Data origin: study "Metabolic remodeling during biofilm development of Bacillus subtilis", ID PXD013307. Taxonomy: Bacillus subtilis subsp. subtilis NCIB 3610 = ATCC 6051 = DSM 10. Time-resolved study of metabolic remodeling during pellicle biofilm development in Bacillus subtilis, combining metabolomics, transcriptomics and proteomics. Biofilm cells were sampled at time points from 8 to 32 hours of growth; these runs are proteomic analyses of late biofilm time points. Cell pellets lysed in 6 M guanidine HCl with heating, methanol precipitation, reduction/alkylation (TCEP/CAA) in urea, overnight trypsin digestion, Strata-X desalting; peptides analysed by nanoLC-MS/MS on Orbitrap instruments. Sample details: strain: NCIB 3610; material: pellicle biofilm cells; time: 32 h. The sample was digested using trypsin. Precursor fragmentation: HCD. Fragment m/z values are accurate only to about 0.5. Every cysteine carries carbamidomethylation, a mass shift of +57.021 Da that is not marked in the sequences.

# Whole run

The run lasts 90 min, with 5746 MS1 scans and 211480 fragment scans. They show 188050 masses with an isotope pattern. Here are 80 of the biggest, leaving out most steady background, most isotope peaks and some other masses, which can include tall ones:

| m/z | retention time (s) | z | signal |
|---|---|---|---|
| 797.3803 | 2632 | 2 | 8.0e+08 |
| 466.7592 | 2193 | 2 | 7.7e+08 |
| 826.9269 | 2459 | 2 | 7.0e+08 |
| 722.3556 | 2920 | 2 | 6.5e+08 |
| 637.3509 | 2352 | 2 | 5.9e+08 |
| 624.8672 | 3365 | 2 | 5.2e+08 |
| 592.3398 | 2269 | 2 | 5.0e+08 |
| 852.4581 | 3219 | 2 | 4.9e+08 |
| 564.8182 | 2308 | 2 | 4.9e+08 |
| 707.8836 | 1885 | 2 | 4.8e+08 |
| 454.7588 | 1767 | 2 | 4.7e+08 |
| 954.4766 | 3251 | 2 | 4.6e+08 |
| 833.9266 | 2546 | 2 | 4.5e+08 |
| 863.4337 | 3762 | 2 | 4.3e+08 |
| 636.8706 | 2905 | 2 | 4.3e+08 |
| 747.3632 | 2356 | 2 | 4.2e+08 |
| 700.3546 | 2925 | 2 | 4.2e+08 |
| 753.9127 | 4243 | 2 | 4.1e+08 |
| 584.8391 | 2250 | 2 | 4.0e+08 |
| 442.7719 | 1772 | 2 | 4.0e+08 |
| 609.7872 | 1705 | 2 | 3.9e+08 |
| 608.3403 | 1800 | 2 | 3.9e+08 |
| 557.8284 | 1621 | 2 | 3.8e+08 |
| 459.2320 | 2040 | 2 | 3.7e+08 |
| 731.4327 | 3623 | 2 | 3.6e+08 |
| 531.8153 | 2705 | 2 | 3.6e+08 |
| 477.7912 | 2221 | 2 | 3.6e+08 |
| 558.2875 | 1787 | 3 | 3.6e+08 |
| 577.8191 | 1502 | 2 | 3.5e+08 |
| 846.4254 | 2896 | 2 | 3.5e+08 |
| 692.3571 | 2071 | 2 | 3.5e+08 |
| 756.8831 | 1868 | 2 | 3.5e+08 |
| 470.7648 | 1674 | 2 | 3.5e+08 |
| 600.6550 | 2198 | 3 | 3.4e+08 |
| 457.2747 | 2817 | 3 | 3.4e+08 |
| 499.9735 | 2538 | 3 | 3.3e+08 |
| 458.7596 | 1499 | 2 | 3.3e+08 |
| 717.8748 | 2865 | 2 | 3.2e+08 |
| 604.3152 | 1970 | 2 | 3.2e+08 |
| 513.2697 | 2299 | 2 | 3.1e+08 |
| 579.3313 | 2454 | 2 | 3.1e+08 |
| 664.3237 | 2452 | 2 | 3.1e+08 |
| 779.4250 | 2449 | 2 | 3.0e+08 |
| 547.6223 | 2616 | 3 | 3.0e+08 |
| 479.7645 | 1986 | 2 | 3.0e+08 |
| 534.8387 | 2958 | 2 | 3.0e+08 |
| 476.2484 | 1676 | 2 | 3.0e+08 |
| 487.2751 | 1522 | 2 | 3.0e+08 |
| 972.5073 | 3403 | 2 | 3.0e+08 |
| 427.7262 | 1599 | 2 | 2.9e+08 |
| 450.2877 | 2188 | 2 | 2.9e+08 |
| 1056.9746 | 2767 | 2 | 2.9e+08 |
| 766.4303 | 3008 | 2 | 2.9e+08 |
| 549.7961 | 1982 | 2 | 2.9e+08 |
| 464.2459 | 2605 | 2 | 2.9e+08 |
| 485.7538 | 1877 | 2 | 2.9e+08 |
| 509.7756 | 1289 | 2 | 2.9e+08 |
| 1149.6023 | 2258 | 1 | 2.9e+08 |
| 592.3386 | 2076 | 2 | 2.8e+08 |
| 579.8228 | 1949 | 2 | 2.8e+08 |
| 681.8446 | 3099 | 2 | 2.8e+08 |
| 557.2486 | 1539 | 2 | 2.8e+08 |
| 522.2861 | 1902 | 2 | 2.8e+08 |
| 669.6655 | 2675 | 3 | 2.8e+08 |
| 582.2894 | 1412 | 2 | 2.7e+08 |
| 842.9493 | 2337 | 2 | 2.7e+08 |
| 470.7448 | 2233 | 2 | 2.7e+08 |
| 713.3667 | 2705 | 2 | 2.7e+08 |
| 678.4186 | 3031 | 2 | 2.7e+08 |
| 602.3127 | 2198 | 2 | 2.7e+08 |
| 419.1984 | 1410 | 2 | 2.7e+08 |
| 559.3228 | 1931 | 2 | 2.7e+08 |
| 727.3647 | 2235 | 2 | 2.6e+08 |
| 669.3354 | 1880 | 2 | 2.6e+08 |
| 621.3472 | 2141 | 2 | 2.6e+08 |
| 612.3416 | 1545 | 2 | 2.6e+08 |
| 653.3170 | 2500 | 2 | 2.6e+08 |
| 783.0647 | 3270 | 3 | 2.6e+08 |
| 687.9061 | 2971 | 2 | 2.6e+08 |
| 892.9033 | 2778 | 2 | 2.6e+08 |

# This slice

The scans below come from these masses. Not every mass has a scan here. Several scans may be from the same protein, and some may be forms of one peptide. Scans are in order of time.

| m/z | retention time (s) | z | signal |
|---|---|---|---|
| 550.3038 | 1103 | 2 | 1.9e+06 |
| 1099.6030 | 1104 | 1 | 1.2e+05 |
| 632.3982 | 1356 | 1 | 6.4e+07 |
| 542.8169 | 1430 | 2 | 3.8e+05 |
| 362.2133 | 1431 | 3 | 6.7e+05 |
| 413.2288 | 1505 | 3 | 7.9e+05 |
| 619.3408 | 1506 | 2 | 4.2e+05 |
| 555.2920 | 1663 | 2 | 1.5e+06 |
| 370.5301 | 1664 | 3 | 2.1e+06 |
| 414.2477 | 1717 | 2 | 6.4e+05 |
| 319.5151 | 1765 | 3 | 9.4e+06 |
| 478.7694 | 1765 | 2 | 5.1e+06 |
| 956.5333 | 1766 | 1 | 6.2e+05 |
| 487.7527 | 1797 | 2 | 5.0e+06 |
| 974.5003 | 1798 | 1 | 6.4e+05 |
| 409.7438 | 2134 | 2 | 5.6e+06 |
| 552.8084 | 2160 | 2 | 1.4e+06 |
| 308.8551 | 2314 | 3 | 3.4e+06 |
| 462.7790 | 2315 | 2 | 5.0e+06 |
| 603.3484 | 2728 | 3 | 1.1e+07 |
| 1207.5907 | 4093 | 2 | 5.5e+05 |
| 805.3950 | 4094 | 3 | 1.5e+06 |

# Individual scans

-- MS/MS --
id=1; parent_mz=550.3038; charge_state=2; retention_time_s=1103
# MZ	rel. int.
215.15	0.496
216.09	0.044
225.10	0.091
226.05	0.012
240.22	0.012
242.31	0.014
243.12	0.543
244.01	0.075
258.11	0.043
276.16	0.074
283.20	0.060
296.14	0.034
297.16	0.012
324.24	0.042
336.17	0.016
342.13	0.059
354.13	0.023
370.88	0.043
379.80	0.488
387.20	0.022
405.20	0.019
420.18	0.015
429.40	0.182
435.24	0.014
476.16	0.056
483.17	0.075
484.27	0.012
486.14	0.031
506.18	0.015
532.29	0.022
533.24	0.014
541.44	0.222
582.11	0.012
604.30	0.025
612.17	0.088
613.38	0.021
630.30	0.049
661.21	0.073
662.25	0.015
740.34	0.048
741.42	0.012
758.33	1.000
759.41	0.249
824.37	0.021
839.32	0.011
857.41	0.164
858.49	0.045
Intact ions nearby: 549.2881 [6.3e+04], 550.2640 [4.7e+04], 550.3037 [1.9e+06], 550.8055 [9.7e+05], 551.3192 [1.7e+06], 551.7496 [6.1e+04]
Possible sequences: {"EIVPGKAEEK": 0.99}
Peaks accounted for:
  276.16 y2
  476.16 y4
  604.30 y5
  661.21 y6
  758.33 y7
  379.80 y7(2+)
  857.41 y8
  429.40 y8(2+)
  243.12 b2
  342.13 b3
  824.37 b8
  258.11 y2-H2O
  387.20 y3-H2O
  740.34 y7-H2O
  225.10 b2-H2O
  324.24 b3-H2O
  215.15 a2
  541.44 precursor-H2O(2+)
  662.25 y6 isotope
  741.42 y7-H2O isotope
  759.41 y7 isotope
  858.49 y8 isotope

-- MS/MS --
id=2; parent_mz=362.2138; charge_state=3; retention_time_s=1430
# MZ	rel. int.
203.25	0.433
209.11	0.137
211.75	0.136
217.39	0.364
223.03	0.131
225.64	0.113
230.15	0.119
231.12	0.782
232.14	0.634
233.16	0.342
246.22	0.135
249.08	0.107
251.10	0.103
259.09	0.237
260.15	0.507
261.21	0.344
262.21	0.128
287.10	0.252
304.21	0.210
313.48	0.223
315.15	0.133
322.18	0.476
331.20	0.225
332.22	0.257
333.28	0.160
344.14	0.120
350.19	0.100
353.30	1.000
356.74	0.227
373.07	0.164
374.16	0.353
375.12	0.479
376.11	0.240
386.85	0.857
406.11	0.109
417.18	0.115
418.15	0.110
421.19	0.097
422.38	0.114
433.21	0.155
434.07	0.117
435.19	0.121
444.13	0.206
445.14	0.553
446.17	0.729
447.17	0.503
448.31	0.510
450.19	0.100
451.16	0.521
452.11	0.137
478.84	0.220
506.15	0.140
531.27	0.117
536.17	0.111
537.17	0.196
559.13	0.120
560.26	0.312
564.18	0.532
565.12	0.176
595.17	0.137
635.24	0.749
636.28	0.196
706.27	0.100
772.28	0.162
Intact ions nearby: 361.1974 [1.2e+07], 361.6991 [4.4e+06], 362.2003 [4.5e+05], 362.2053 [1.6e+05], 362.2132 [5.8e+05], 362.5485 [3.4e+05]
Possible sequences: {"KAIHALFRE": 0.99}
Peaks accounted for:
  304.21 y2
  451.16 y3
  564.18 y4
  635.24 y5
  772.28 y6
  386.85 y6(2+)
  478.84 y8(2+)
  450.19 b4
  225.64 b4(2+)
  287.10 y2-NH3
  452.11 y3 isotope
  565.12 y4 isotope
  636.28 y5 isotope

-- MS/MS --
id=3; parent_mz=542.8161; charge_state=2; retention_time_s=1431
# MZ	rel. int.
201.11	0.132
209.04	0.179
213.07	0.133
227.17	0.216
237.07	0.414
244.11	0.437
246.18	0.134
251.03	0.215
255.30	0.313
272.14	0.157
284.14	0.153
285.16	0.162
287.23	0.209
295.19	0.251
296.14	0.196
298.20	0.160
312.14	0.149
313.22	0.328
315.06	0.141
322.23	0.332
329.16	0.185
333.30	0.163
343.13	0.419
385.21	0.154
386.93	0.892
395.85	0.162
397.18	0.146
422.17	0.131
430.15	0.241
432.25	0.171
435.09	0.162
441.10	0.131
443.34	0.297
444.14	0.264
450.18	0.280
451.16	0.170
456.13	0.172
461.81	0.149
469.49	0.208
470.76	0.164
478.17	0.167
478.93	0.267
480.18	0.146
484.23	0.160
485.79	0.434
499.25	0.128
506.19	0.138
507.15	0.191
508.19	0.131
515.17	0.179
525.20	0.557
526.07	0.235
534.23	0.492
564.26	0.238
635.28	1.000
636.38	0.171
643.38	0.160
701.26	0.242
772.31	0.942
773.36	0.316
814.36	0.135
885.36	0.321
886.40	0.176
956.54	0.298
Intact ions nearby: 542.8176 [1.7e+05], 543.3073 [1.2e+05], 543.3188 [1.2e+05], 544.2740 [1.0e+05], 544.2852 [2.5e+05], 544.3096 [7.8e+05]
The same neutral mass as scan 2, at another charge and at about the same time. The peaks in common include scan 2's b4, y3, y4, y5, y6, y6(2+) and y8(2+).
Possible sequences: {"KAIHALFRE": 0.99}
Peaks accounted for:
  451.16 y3
  564.26 y4
  635.28 y5
  772.31 y6
  386.93 y6(2+)
  885.36 y7
  443.34 y7(2+)
  956.54 y8
  478.93 y8(2+)
  313.22 b3
  450.18 b4
  295.19 b3-H2O
  432.25 b4-H2O
  285.16 a3
  534.23 precursor-H2O(2+)
  636.38 y5 isotope
  773.36 y6 isotope
  886.40 y7 isotope

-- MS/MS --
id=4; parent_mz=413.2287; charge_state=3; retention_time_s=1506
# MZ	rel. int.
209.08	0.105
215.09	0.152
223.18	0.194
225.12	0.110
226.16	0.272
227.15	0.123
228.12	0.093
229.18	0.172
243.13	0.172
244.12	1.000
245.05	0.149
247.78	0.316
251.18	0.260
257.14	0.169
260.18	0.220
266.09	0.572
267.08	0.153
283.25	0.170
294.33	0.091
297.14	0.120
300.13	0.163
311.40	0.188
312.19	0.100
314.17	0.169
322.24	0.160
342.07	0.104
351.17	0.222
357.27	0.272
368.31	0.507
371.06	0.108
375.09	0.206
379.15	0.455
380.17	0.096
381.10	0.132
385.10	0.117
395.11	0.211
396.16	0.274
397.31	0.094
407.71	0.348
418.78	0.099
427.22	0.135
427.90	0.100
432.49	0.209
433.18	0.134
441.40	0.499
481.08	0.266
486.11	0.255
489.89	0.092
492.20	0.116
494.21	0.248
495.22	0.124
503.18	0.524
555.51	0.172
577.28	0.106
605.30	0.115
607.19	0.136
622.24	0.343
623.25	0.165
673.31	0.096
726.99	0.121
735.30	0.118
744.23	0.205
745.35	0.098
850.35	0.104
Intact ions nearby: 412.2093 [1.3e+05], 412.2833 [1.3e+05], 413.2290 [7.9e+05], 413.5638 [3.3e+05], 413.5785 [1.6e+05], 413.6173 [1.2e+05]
Possible sequences: {"KMQDLGAHIPK": 0.99}
Peaks accounted for:
  244.12 y2
  357.27 y3
  494.21 y4
  247.78 y4(2+)
  283.25 y5(2+)
  622.24 y6
  735.30 y7
  368.31 y7(2+)
  850.35 y8
  489.89 y9(2+)
  555.51 y10(2+)
  260.18 b2
  503.18 b4
  673.31 b6
  744.23 b7
  441.40 b8(2+)
  623.25 y6 isotope
  745.35 b7 isotope

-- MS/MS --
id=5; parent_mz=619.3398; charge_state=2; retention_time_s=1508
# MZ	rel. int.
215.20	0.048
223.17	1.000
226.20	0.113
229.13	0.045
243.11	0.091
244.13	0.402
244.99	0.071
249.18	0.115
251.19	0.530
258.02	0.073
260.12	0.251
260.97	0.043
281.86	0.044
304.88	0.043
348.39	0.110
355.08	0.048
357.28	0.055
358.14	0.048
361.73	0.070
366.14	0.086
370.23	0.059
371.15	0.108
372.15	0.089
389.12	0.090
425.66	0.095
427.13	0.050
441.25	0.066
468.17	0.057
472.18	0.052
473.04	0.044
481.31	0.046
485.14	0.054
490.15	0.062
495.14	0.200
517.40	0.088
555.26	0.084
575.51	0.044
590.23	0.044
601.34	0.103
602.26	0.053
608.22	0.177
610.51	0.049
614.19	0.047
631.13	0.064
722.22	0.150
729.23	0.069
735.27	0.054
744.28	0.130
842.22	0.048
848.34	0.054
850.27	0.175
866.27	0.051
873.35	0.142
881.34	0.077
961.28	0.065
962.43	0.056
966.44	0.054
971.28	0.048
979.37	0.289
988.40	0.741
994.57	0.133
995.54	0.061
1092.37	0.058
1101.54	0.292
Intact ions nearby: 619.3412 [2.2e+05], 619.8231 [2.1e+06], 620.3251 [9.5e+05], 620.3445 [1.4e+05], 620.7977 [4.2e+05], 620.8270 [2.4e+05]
The same neutral mass as scan 4, at another charge and at about the same time. Recurring here: scan 4's b2, b7, y2, y3, y8 and y10(2+).
Possible sequences: {"KMQDLGAHIPK": 0.99}
Peaks accounted for:
  244.13 y2
  357.28 y3
  850.27 y8
  425.66 y8(2+)
  555.26 y10(2+)
  260.12 b2
  744.28 b7
  881.34 b8
  994.57 b9
  226.20 y2-H2O
  243.11 b2-NH3
  370.23 b3-H2O
  371.15 b3-NH3
  485.14 b4-H2O
  966.44 a9
  995.54 b9 isotope

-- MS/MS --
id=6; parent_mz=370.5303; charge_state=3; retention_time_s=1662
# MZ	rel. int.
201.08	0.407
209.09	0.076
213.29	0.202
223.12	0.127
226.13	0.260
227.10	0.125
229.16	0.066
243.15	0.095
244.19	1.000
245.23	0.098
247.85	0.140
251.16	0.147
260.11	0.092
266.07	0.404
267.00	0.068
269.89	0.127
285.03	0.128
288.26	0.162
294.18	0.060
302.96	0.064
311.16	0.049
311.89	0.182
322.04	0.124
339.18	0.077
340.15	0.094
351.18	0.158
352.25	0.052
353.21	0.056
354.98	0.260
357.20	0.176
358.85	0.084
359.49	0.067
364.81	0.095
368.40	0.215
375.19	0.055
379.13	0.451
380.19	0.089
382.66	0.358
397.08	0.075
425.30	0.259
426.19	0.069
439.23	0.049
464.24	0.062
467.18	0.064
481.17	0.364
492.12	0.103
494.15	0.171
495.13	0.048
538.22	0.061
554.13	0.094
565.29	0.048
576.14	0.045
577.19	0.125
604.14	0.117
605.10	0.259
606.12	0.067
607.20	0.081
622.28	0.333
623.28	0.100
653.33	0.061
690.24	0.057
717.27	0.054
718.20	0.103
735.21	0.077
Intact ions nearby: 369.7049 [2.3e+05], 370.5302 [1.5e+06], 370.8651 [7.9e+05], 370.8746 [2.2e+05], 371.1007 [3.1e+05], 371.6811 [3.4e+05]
Against scan 4, the neutral mass is about 128.10 Da lighter. Shared peaks include that scan's y2, y3, y4 and y6. Moved by the same mass: scan 4's b4 to 375.19 (b3 here).
Possible sequences: {"MQDLGAHIPK": 0.99}
Peaks accounted for:
  244.19 y2
  357.20 y3
  494.15 y4
  565.29 y5
  622.28 y6
  311.89 y6(2+)
  260.11 b2
  375.19 b3
  226.13 y2-H2O
  339.18 y3-H2O
  340.15 y3-NH3
  368.40 y7(2+) or b7-H2O(2+)
  364.81 precursor-H2O(3+)
  495.13 y4 isotope
  623.28 y6 isotope

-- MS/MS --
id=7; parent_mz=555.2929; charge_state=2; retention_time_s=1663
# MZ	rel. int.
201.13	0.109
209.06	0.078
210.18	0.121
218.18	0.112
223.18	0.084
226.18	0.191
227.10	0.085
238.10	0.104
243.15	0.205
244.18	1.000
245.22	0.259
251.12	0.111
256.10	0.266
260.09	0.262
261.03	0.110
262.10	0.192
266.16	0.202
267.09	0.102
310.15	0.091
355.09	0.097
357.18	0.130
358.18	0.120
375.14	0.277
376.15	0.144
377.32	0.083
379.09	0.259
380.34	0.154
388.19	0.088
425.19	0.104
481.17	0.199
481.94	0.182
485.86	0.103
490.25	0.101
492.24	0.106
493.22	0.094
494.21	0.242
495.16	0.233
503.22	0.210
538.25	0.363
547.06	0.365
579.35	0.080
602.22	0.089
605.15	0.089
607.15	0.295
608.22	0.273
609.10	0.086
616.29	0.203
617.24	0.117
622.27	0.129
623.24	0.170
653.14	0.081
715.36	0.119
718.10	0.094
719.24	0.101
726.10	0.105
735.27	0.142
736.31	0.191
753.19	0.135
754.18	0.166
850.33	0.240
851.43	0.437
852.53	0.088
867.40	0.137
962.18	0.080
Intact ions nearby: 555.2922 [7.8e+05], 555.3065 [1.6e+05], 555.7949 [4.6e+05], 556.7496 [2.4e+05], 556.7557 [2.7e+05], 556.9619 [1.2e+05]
The same neutral mass as scan 6, in a different charge state and at about the same time. Shared peaks include that scan's b2, b3, y2, y4 and y6.
Possible sequences: {"MQDLGAHIPK": 0.99}
Peaks accounted for:
  244.18 y2
  494.21 y4
  622.27 y6
  850.33 y8
  260.09 b2
  375.14 b3
  616.29 b6
  226.18 y2-H2O
  243.15 b2-NH3
  736.31 b7-NH3
  357.18 y3 or b3-H2O

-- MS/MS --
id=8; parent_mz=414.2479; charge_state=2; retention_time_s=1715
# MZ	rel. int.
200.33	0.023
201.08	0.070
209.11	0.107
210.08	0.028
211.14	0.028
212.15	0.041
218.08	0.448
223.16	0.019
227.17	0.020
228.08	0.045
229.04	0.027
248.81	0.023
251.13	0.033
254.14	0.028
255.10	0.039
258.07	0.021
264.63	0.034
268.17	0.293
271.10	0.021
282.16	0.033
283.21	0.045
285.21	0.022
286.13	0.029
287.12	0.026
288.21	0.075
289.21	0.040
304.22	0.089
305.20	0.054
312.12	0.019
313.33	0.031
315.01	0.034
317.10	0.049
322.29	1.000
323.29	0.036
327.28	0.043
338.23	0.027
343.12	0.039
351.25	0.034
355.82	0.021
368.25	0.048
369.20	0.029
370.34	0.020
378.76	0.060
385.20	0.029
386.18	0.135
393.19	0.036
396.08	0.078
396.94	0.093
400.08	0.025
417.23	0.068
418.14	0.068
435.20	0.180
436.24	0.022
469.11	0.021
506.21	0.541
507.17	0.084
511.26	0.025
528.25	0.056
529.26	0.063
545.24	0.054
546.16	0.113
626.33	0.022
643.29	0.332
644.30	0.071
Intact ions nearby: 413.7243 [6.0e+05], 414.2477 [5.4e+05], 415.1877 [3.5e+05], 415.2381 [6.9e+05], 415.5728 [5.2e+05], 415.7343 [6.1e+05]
Possible sequences: {"AIHALFR": 0.99}
Peaks accounted for:
  435.20 y3
  506.21 y4
  643.29 y5
  393.19 b4
  417.23 y3-H2O
  418.14 y3-NH3
  626.33 y5-NH3
  304.22 b3-H2O or y2-H2O
  436.24 y3 isotope
  507.17 y4 isotope
  644.30 y5 isotope

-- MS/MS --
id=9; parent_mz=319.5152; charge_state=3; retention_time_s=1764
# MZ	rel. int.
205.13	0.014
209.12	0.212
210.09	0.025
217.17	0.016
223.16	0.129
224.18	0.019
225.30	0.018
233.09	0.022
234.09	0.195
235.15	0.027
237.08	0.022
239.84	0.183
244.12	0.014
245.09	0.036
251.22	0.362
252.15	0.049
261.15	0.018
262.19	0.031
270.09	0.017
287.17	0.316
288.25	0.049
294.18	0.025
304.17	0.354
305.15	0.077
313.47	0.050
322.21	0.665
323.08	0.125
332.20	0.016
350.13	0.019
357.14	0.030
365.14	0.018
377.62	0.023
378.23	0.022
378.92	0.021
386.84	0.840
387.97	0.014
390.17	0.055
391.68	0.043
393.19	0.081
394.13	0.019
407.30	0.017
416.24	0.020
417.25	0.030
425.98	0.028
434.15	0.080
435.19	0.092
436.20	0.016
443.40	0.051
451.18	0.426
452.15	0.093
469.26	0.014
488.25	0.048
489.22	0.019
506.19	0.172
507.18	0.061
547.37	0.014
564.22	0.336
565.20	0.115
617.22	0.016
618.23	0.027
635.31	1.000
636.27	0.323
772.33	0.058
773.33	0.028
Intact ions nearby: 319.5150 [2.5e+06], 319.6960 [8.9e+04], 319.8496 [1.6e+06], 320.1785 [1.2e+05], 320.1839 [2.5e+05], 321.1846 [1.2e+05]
Compared with scan 3, the neutral mass is about 128.09 Da lighter. The peaks in common include that scan's y3, y4, y5, y6, y6(2+) and y7(2+). Shifted by that mass: that scan's b4 to 322.21 (b3 here).
Possible sequences: {"AIHALFRE": 0.99}
Peaks accounted for:
  304.17 y2
  451.18 y3
  564.22 y4
  635.31 y5
  772.33 y6
  386.84 y6(2+)
  443.40 y7(2+)
  322.21 b3
  393.19 b4
  506.19 b5
  434.15 y3-NH3
  488.25 b5-H2O
  294.18 a3
  394.13 b4 isotope
  452.15 y3 isotope
  489.22 b5-H2O isotope
  507.18 b5 isotope
  565.20 y4 isotope
  636.27 y5 isotope
  773.33 y6 isotope

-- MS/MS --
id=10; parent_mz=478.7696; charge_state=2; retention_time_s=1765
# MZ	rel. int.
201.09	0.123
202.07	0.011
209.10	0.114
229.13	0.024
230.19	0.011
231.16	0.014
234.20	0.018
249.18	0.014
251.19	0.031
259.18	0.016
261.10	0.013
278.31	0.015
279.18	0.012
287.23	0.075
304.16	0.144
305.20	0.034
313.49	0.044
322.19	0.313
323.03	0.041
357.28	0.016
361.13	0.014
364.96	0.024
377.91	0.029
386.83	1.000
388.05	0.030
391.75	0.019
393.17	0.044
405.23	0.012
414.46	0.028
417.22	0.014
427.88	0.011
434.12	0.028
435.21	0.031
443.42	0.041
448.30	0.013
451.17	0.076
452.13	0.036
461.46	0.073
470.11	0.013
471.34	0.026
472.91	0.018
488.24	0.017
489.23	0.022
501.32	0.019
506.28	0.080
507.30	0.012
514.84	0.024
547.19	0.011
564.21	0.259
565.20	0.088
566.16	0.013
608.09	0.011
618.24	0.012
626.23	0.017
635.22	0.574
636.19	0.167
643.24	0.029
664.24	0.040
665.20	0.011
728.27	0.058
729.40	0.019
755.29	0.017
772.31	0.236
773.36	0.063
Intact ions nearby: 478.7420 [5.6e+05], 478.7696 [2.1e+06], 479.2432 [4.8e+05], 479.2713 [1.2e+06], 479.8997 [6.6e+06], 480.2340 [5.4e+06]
Same neutral mass as scan 9, in a different charge state and at about the same time. Shared peaks include that scan's b3, b4, b5, y3, y4, y5, y6 and y6(2+).
Possible sequences: {"AIHALFRE": 0.99}
Peaks accounted for:
  451.17 y3
  564.21 y4
  635.22 y5
  772.31 y6
  386.83 y6(2+)
  322.19 b3
  393.17 b4
  506.28 b5
  304.16 y2 or b3-H2O
  507.30 b5 isotope
  565.20 y4 isotope
  636.19 y5 isotope
  773.36 y6 isotope

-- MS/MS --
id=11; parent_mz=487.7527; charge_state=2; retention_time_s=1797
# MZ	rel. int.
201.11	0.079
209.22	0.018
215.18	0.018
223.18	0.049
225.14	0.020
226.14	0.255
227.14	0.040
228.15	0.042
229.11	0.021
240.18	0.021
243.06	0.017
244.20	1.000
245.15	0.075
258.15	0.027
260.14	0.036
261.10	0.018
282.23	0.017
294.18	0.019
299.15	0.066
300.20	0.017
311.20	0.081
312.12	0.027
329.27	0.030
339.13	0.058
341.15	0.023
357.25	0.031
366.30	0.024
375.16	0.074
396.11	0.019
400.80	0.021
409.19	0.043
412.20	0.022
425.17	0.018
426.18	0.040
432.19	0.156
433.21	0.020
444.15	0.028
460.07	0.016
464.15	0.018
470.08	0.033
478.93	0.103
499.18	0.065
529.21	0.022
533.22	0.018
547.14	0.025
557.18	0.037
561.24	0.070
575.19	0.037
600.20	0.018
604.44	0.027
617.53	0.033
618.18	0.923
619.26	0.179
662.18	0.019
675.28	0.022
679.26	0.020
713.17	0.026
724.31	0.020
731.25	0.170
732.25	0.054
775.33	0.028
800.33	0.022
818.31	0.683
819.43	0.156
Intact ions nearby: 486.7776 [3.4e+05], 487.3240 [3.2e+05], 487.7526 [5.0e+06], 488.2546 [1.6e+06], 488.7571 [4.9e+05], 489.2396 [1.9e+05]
Possible sequences: {"GVSIGEGMPK": 0.99}
Peaks accounted for:
  375.16 y3
  432.19 y4
  561.24 y5
  618.18 y6
  818.31 y8
  339.13 b4-H2O
  329.27 a4
  226.14 b3-H2O or y2-H2O
  244.20 y2 or b3
  731.25 y7 or b8
  478.93 precursor-H2O(2+)
  433.21 y4 isotope
  619.26 y6 isotope
  819.43 y8 isotope

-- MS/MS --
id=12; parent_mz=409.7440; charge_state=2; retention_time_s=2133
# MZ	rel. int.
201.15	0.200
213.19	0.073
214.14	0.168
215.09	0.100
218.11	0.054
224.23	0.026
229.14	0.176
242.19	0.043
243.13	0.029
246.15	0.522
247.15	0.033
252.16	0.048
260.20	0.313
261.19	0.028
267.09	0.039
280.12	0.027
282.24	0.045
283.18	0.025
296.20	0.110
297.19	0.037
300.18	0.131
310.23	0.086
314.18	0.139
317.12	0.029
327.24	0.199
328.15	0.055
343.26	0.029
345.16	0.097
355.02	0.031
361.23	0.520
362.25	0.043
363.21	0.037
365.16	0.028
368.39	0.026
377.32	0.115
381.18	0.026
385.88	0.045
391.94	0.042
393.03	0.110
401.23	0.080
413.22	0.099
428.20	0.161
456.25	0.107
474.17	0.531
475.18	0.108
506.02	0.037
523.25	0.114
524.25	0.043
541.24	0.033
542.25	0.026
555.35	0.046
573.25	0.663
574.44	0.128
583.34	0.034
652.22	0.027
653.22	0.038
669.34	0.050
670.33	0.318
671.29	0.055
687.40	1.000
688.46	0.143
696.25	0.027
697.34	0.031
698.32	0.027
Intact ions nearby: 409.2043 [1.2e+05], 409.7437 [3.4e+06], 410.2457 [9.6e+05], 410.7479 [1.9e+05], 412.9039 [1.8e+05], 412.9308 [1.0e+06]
Possible sequences: {"MNVLTIK": 0.99}
Peaks accounted for:
  260.20 y2
  361.23 y3
  474.17 y4
  573.25 y5
  687.40 y6
  246.15 b2
  345.16 b3
  242.19 y2-H2O
  343.26 y3-H2O
  555.35 y5-H2O
  229.14 b2-NH3
  541.24 b5-H2O
  218.11 a2
  317.12 a3
  362.25 y3 isotope
  475.18 y4 isotope
  574.44 y5 isotope
  688.46 y6 isotope

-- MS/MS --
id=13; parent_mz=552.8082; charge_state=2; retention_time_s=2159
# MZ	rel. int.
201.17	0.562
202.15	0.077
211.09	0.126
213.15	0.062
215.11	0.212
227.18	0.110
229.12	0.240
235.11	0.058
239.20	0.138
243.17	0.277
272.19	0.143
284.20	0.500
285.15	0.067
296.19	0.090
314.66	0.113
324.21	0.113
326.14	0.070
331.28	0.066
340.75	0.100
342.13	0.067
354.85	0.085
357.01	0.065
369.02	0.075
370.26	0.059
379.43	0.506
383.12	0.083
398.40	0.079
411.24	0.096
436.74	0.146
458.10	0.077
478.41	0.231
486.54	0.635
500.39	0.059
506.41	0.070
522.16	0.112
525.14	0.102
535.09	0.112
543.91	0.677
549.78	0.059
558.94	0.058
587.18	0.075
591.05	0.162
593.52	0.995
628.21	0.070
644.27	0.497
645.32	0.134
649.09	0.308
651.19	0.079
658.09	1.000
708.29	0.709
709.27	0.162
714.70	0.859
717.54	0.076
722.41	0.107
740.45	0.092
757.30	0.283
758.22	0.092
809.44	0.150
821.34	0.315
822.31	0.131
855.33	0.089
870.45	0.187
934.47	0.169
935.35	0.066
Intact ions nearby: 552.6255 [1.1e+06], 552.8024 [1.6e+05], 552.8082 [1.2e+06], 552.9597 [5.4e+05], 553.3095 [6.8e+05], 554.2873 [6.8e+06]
Possible sequences: {"AVLIGESLM[+15.9949]R": 0.95}
Peaks accounted for:
  522.16 y4
  651.19 y5
  326.14 y5(2+)
  708.29 y6
  354.85 y6(2+)
  821.34 y7
  411.24 y7(2+)
  934.47 y8
  284.20 b3
  543.91 precursor-H2O(2+)
  709.27 y6 isotope
  822.31 y7 isotope
  935.35 y8 isotope

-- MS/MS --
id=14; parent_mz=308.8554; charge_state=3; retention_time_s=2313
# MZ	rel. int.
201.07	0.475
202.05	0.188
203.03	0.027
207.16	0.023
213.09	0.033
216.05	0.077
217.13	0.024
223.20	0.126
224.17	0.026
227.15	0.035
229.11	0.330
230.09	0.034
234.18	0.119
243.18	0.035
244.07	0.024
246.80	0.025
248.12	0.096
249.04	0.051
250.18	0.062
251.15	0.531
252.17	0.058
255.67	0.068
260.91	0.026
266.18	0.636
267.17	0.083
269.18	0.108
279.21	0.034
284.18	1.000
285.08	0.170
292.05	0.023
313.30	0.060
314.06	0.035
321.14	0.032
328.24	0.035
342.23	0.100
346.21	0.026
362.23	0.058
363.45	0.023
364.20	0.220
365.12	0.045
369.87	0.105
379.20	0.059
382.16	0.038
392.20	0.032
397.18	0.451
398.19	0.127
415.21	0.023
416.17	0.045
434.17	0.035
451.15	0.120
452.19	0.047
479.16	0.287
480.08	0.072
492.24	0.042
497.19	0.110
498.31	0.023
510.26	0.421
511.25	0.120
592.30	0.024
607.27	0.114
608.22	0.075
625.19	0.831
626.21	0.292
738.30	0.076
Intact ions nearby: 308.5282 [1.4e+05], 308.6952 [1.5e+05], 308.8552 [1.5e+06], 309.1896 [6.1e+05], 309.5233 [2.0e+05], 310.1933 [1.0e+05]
Possible sequences: {"SVLDILHK": 0.85}
Peaks accounted for:
  284.18 y2
  397.18 y3
  510.26 y4
  625.19 y5
  738.30 y6
  369.87 y6(2+)
  415.21 b4
  266.18 y2-H2O
  398.19 y3 isotope
  511.25 y4 isotope
  626.21 y5 isotope

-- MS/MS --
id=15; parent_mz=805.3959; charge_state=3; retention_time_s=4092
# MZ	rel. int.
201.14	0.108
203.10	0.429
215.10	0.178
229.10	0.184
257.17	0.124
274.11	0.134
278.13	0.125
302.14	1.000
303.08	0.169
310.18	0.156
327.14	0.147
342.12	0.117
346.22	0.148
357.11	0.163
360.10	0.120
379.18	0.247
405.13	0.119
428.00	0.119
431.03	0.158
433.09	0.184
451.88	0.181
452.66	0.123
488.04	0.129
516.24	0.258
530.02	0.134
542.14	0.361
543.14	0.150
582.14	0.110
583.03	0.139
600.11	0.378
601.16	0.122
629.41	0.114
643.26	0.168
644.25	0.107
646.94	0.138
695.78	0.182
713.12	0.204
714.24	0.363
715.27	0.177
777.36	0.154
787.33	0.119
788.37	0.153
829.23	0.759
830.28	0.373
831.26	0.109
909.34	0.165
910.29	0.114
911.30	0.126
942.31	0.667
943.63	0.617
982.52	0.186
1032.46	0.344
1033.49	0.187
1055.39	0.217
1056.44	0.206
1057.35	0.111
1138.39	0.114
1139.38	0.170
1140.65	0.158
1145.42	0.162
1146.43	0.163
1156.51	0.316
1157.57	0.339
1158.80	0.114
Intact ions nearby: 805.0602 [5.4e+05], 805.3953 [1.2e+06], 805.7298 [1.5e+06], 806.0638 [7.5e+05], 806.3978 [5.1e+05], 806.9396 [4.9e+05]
Possible sequences: {"MAVMPNDTGDLLTLLDATYTMK": 0.99}
Peaks accounted for:
  278.13 y2
  379.18 y3
  542.14 y4
  643.26 y5
  714.24 y6
  829.23 y7
  942.31 y8
  1055.39 y9
  1156.51 y10
  203.10 b2
  302.14 b3
  433.09 b4
  530.02 b5
  1032.46 b10
  1145.42 b11
  1138.39 y10-H2O
  1139.38 y10-NH3
  274.11 a3
  405.13 a4
  543.14 y4 isotope
  715.27 y6 isotope
  830.28 y7 isotope
  1033.49 b10 isotope

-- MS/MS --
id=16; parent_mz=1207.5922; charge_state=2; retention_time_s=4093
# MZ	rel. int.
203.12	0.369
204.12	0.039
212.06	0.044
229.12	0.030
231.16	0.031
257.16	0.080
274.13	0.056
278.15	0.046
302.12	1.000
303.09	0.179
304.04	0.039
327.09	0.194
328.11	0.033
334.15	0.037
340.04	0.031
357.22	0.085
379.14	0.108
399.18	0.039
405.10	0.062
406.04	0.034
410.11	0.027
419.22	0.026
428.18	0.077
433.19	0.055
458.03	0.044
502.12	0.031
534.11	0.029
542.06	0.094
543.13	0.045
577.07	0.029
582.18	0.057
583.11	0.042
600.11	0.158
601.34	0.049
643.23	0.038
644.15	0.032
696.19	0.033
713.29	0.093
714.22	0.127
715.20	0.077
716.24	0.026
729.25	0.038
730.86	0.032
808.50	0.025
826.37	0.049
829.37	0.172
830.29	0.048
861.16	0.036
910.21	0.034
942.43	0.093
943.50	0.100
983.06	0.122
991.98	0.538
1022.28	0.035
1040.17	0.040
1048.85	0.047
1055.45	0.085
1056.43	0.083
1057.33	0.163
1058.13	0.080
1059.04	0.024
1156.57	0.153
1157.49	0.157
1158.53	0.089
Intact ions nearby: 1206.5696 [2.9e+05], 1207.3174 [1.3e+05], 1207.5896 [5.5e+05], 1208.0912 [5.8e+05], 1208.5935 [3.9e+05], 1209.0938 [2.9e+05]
The same neutral mass as scan 15, in a different charge state and at about the same time. Recurring here: scan 15's y3, y4, y5, y6, y7, y8, y9 and y10.
Possible sequences: {"MAVMPNDTGDLLTLLDATYTMK": 0.99}
Peaks accounted for:
  278.15 y2
  379.14 y3
  542.06 y4
  643.23 y5
  714.22 y6
  829.37 y7
  942.43 y8
  1055.45 y9
  1156.57 y10
  991.98 y18(2+)
  1057.33 y19(2+)
  203.12 b2
  302.12 b3
  433.19 b4
  274.13 a3
  405.10 a4
  502.12 a5
  543.13 y4 isotope
  830.29 y7 isotope

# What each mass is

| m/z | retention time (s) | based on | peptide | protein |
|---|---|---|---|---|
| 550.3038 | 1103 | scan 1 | EIVPGKAEEK | yktA |
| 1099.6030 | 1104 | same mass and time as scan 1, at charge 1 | EIVPGKAEEK | yktA |
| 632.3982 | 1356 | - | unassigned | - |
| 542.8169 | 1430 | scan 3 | KAIHALFRE | trpC |
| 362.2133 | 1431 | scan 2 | KAIHALFRE | trpC |
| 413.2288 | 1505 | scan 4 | KMQDLGAHIPK | aroD |
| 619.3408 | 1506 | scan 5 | KMQDLGAHIPK | aroD |
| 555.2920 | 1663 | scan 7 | MQDLGAHIPK | aroD |
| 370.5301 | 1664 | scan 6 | MQDLGAHIPK | aroD |
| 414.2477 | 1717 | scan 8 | AIHALFR | trpC |
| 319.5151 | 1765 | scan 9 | AIHALFRE | trpC |
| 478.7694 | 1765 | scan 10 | AIHALFRE | trpC |
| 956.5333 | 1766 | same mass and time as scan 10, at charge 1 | AIHALFRE | trpC |
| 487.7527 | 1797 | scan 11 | GVSIGEGMPK | aroD |
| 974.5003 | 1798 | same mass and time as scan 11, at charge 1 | GVSIGEGMPK | aroD |
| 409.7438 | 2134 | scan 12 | MNVLTIK | aroD |
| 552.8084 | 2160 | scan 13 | AVLIGESLM[+15.9949]R | trpC |
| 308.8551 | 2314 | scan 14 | SVLDILHK | aroD |
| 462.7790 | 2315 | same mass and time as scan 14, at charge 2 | SVLDILHK | aroD |
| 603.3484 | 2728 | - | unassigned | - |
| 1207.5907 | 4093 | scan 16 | MAVMPNDTGDLLTLLDATYTMK | aroD |
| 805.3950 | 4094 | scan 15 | MAVMPNDTGDLLTLLDATYTMK | aroD |

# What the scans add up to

- Scans 2, 3, 8, 9, 10 and 13: 4 peptides of Indole-3-glycerol phosphate synthase (trpC, P03964). These scans cover residues 226-235 and 241-249 of its 249 residues.
- Scans 4, 5, 6, 7, 11, 12, 14, 15 and 16: 6 peptides of 3-dehydroquinate dehydratase (aroD, P35146). These scans cover residues 1-17, 160-192 and 244-251 of its 255 residues.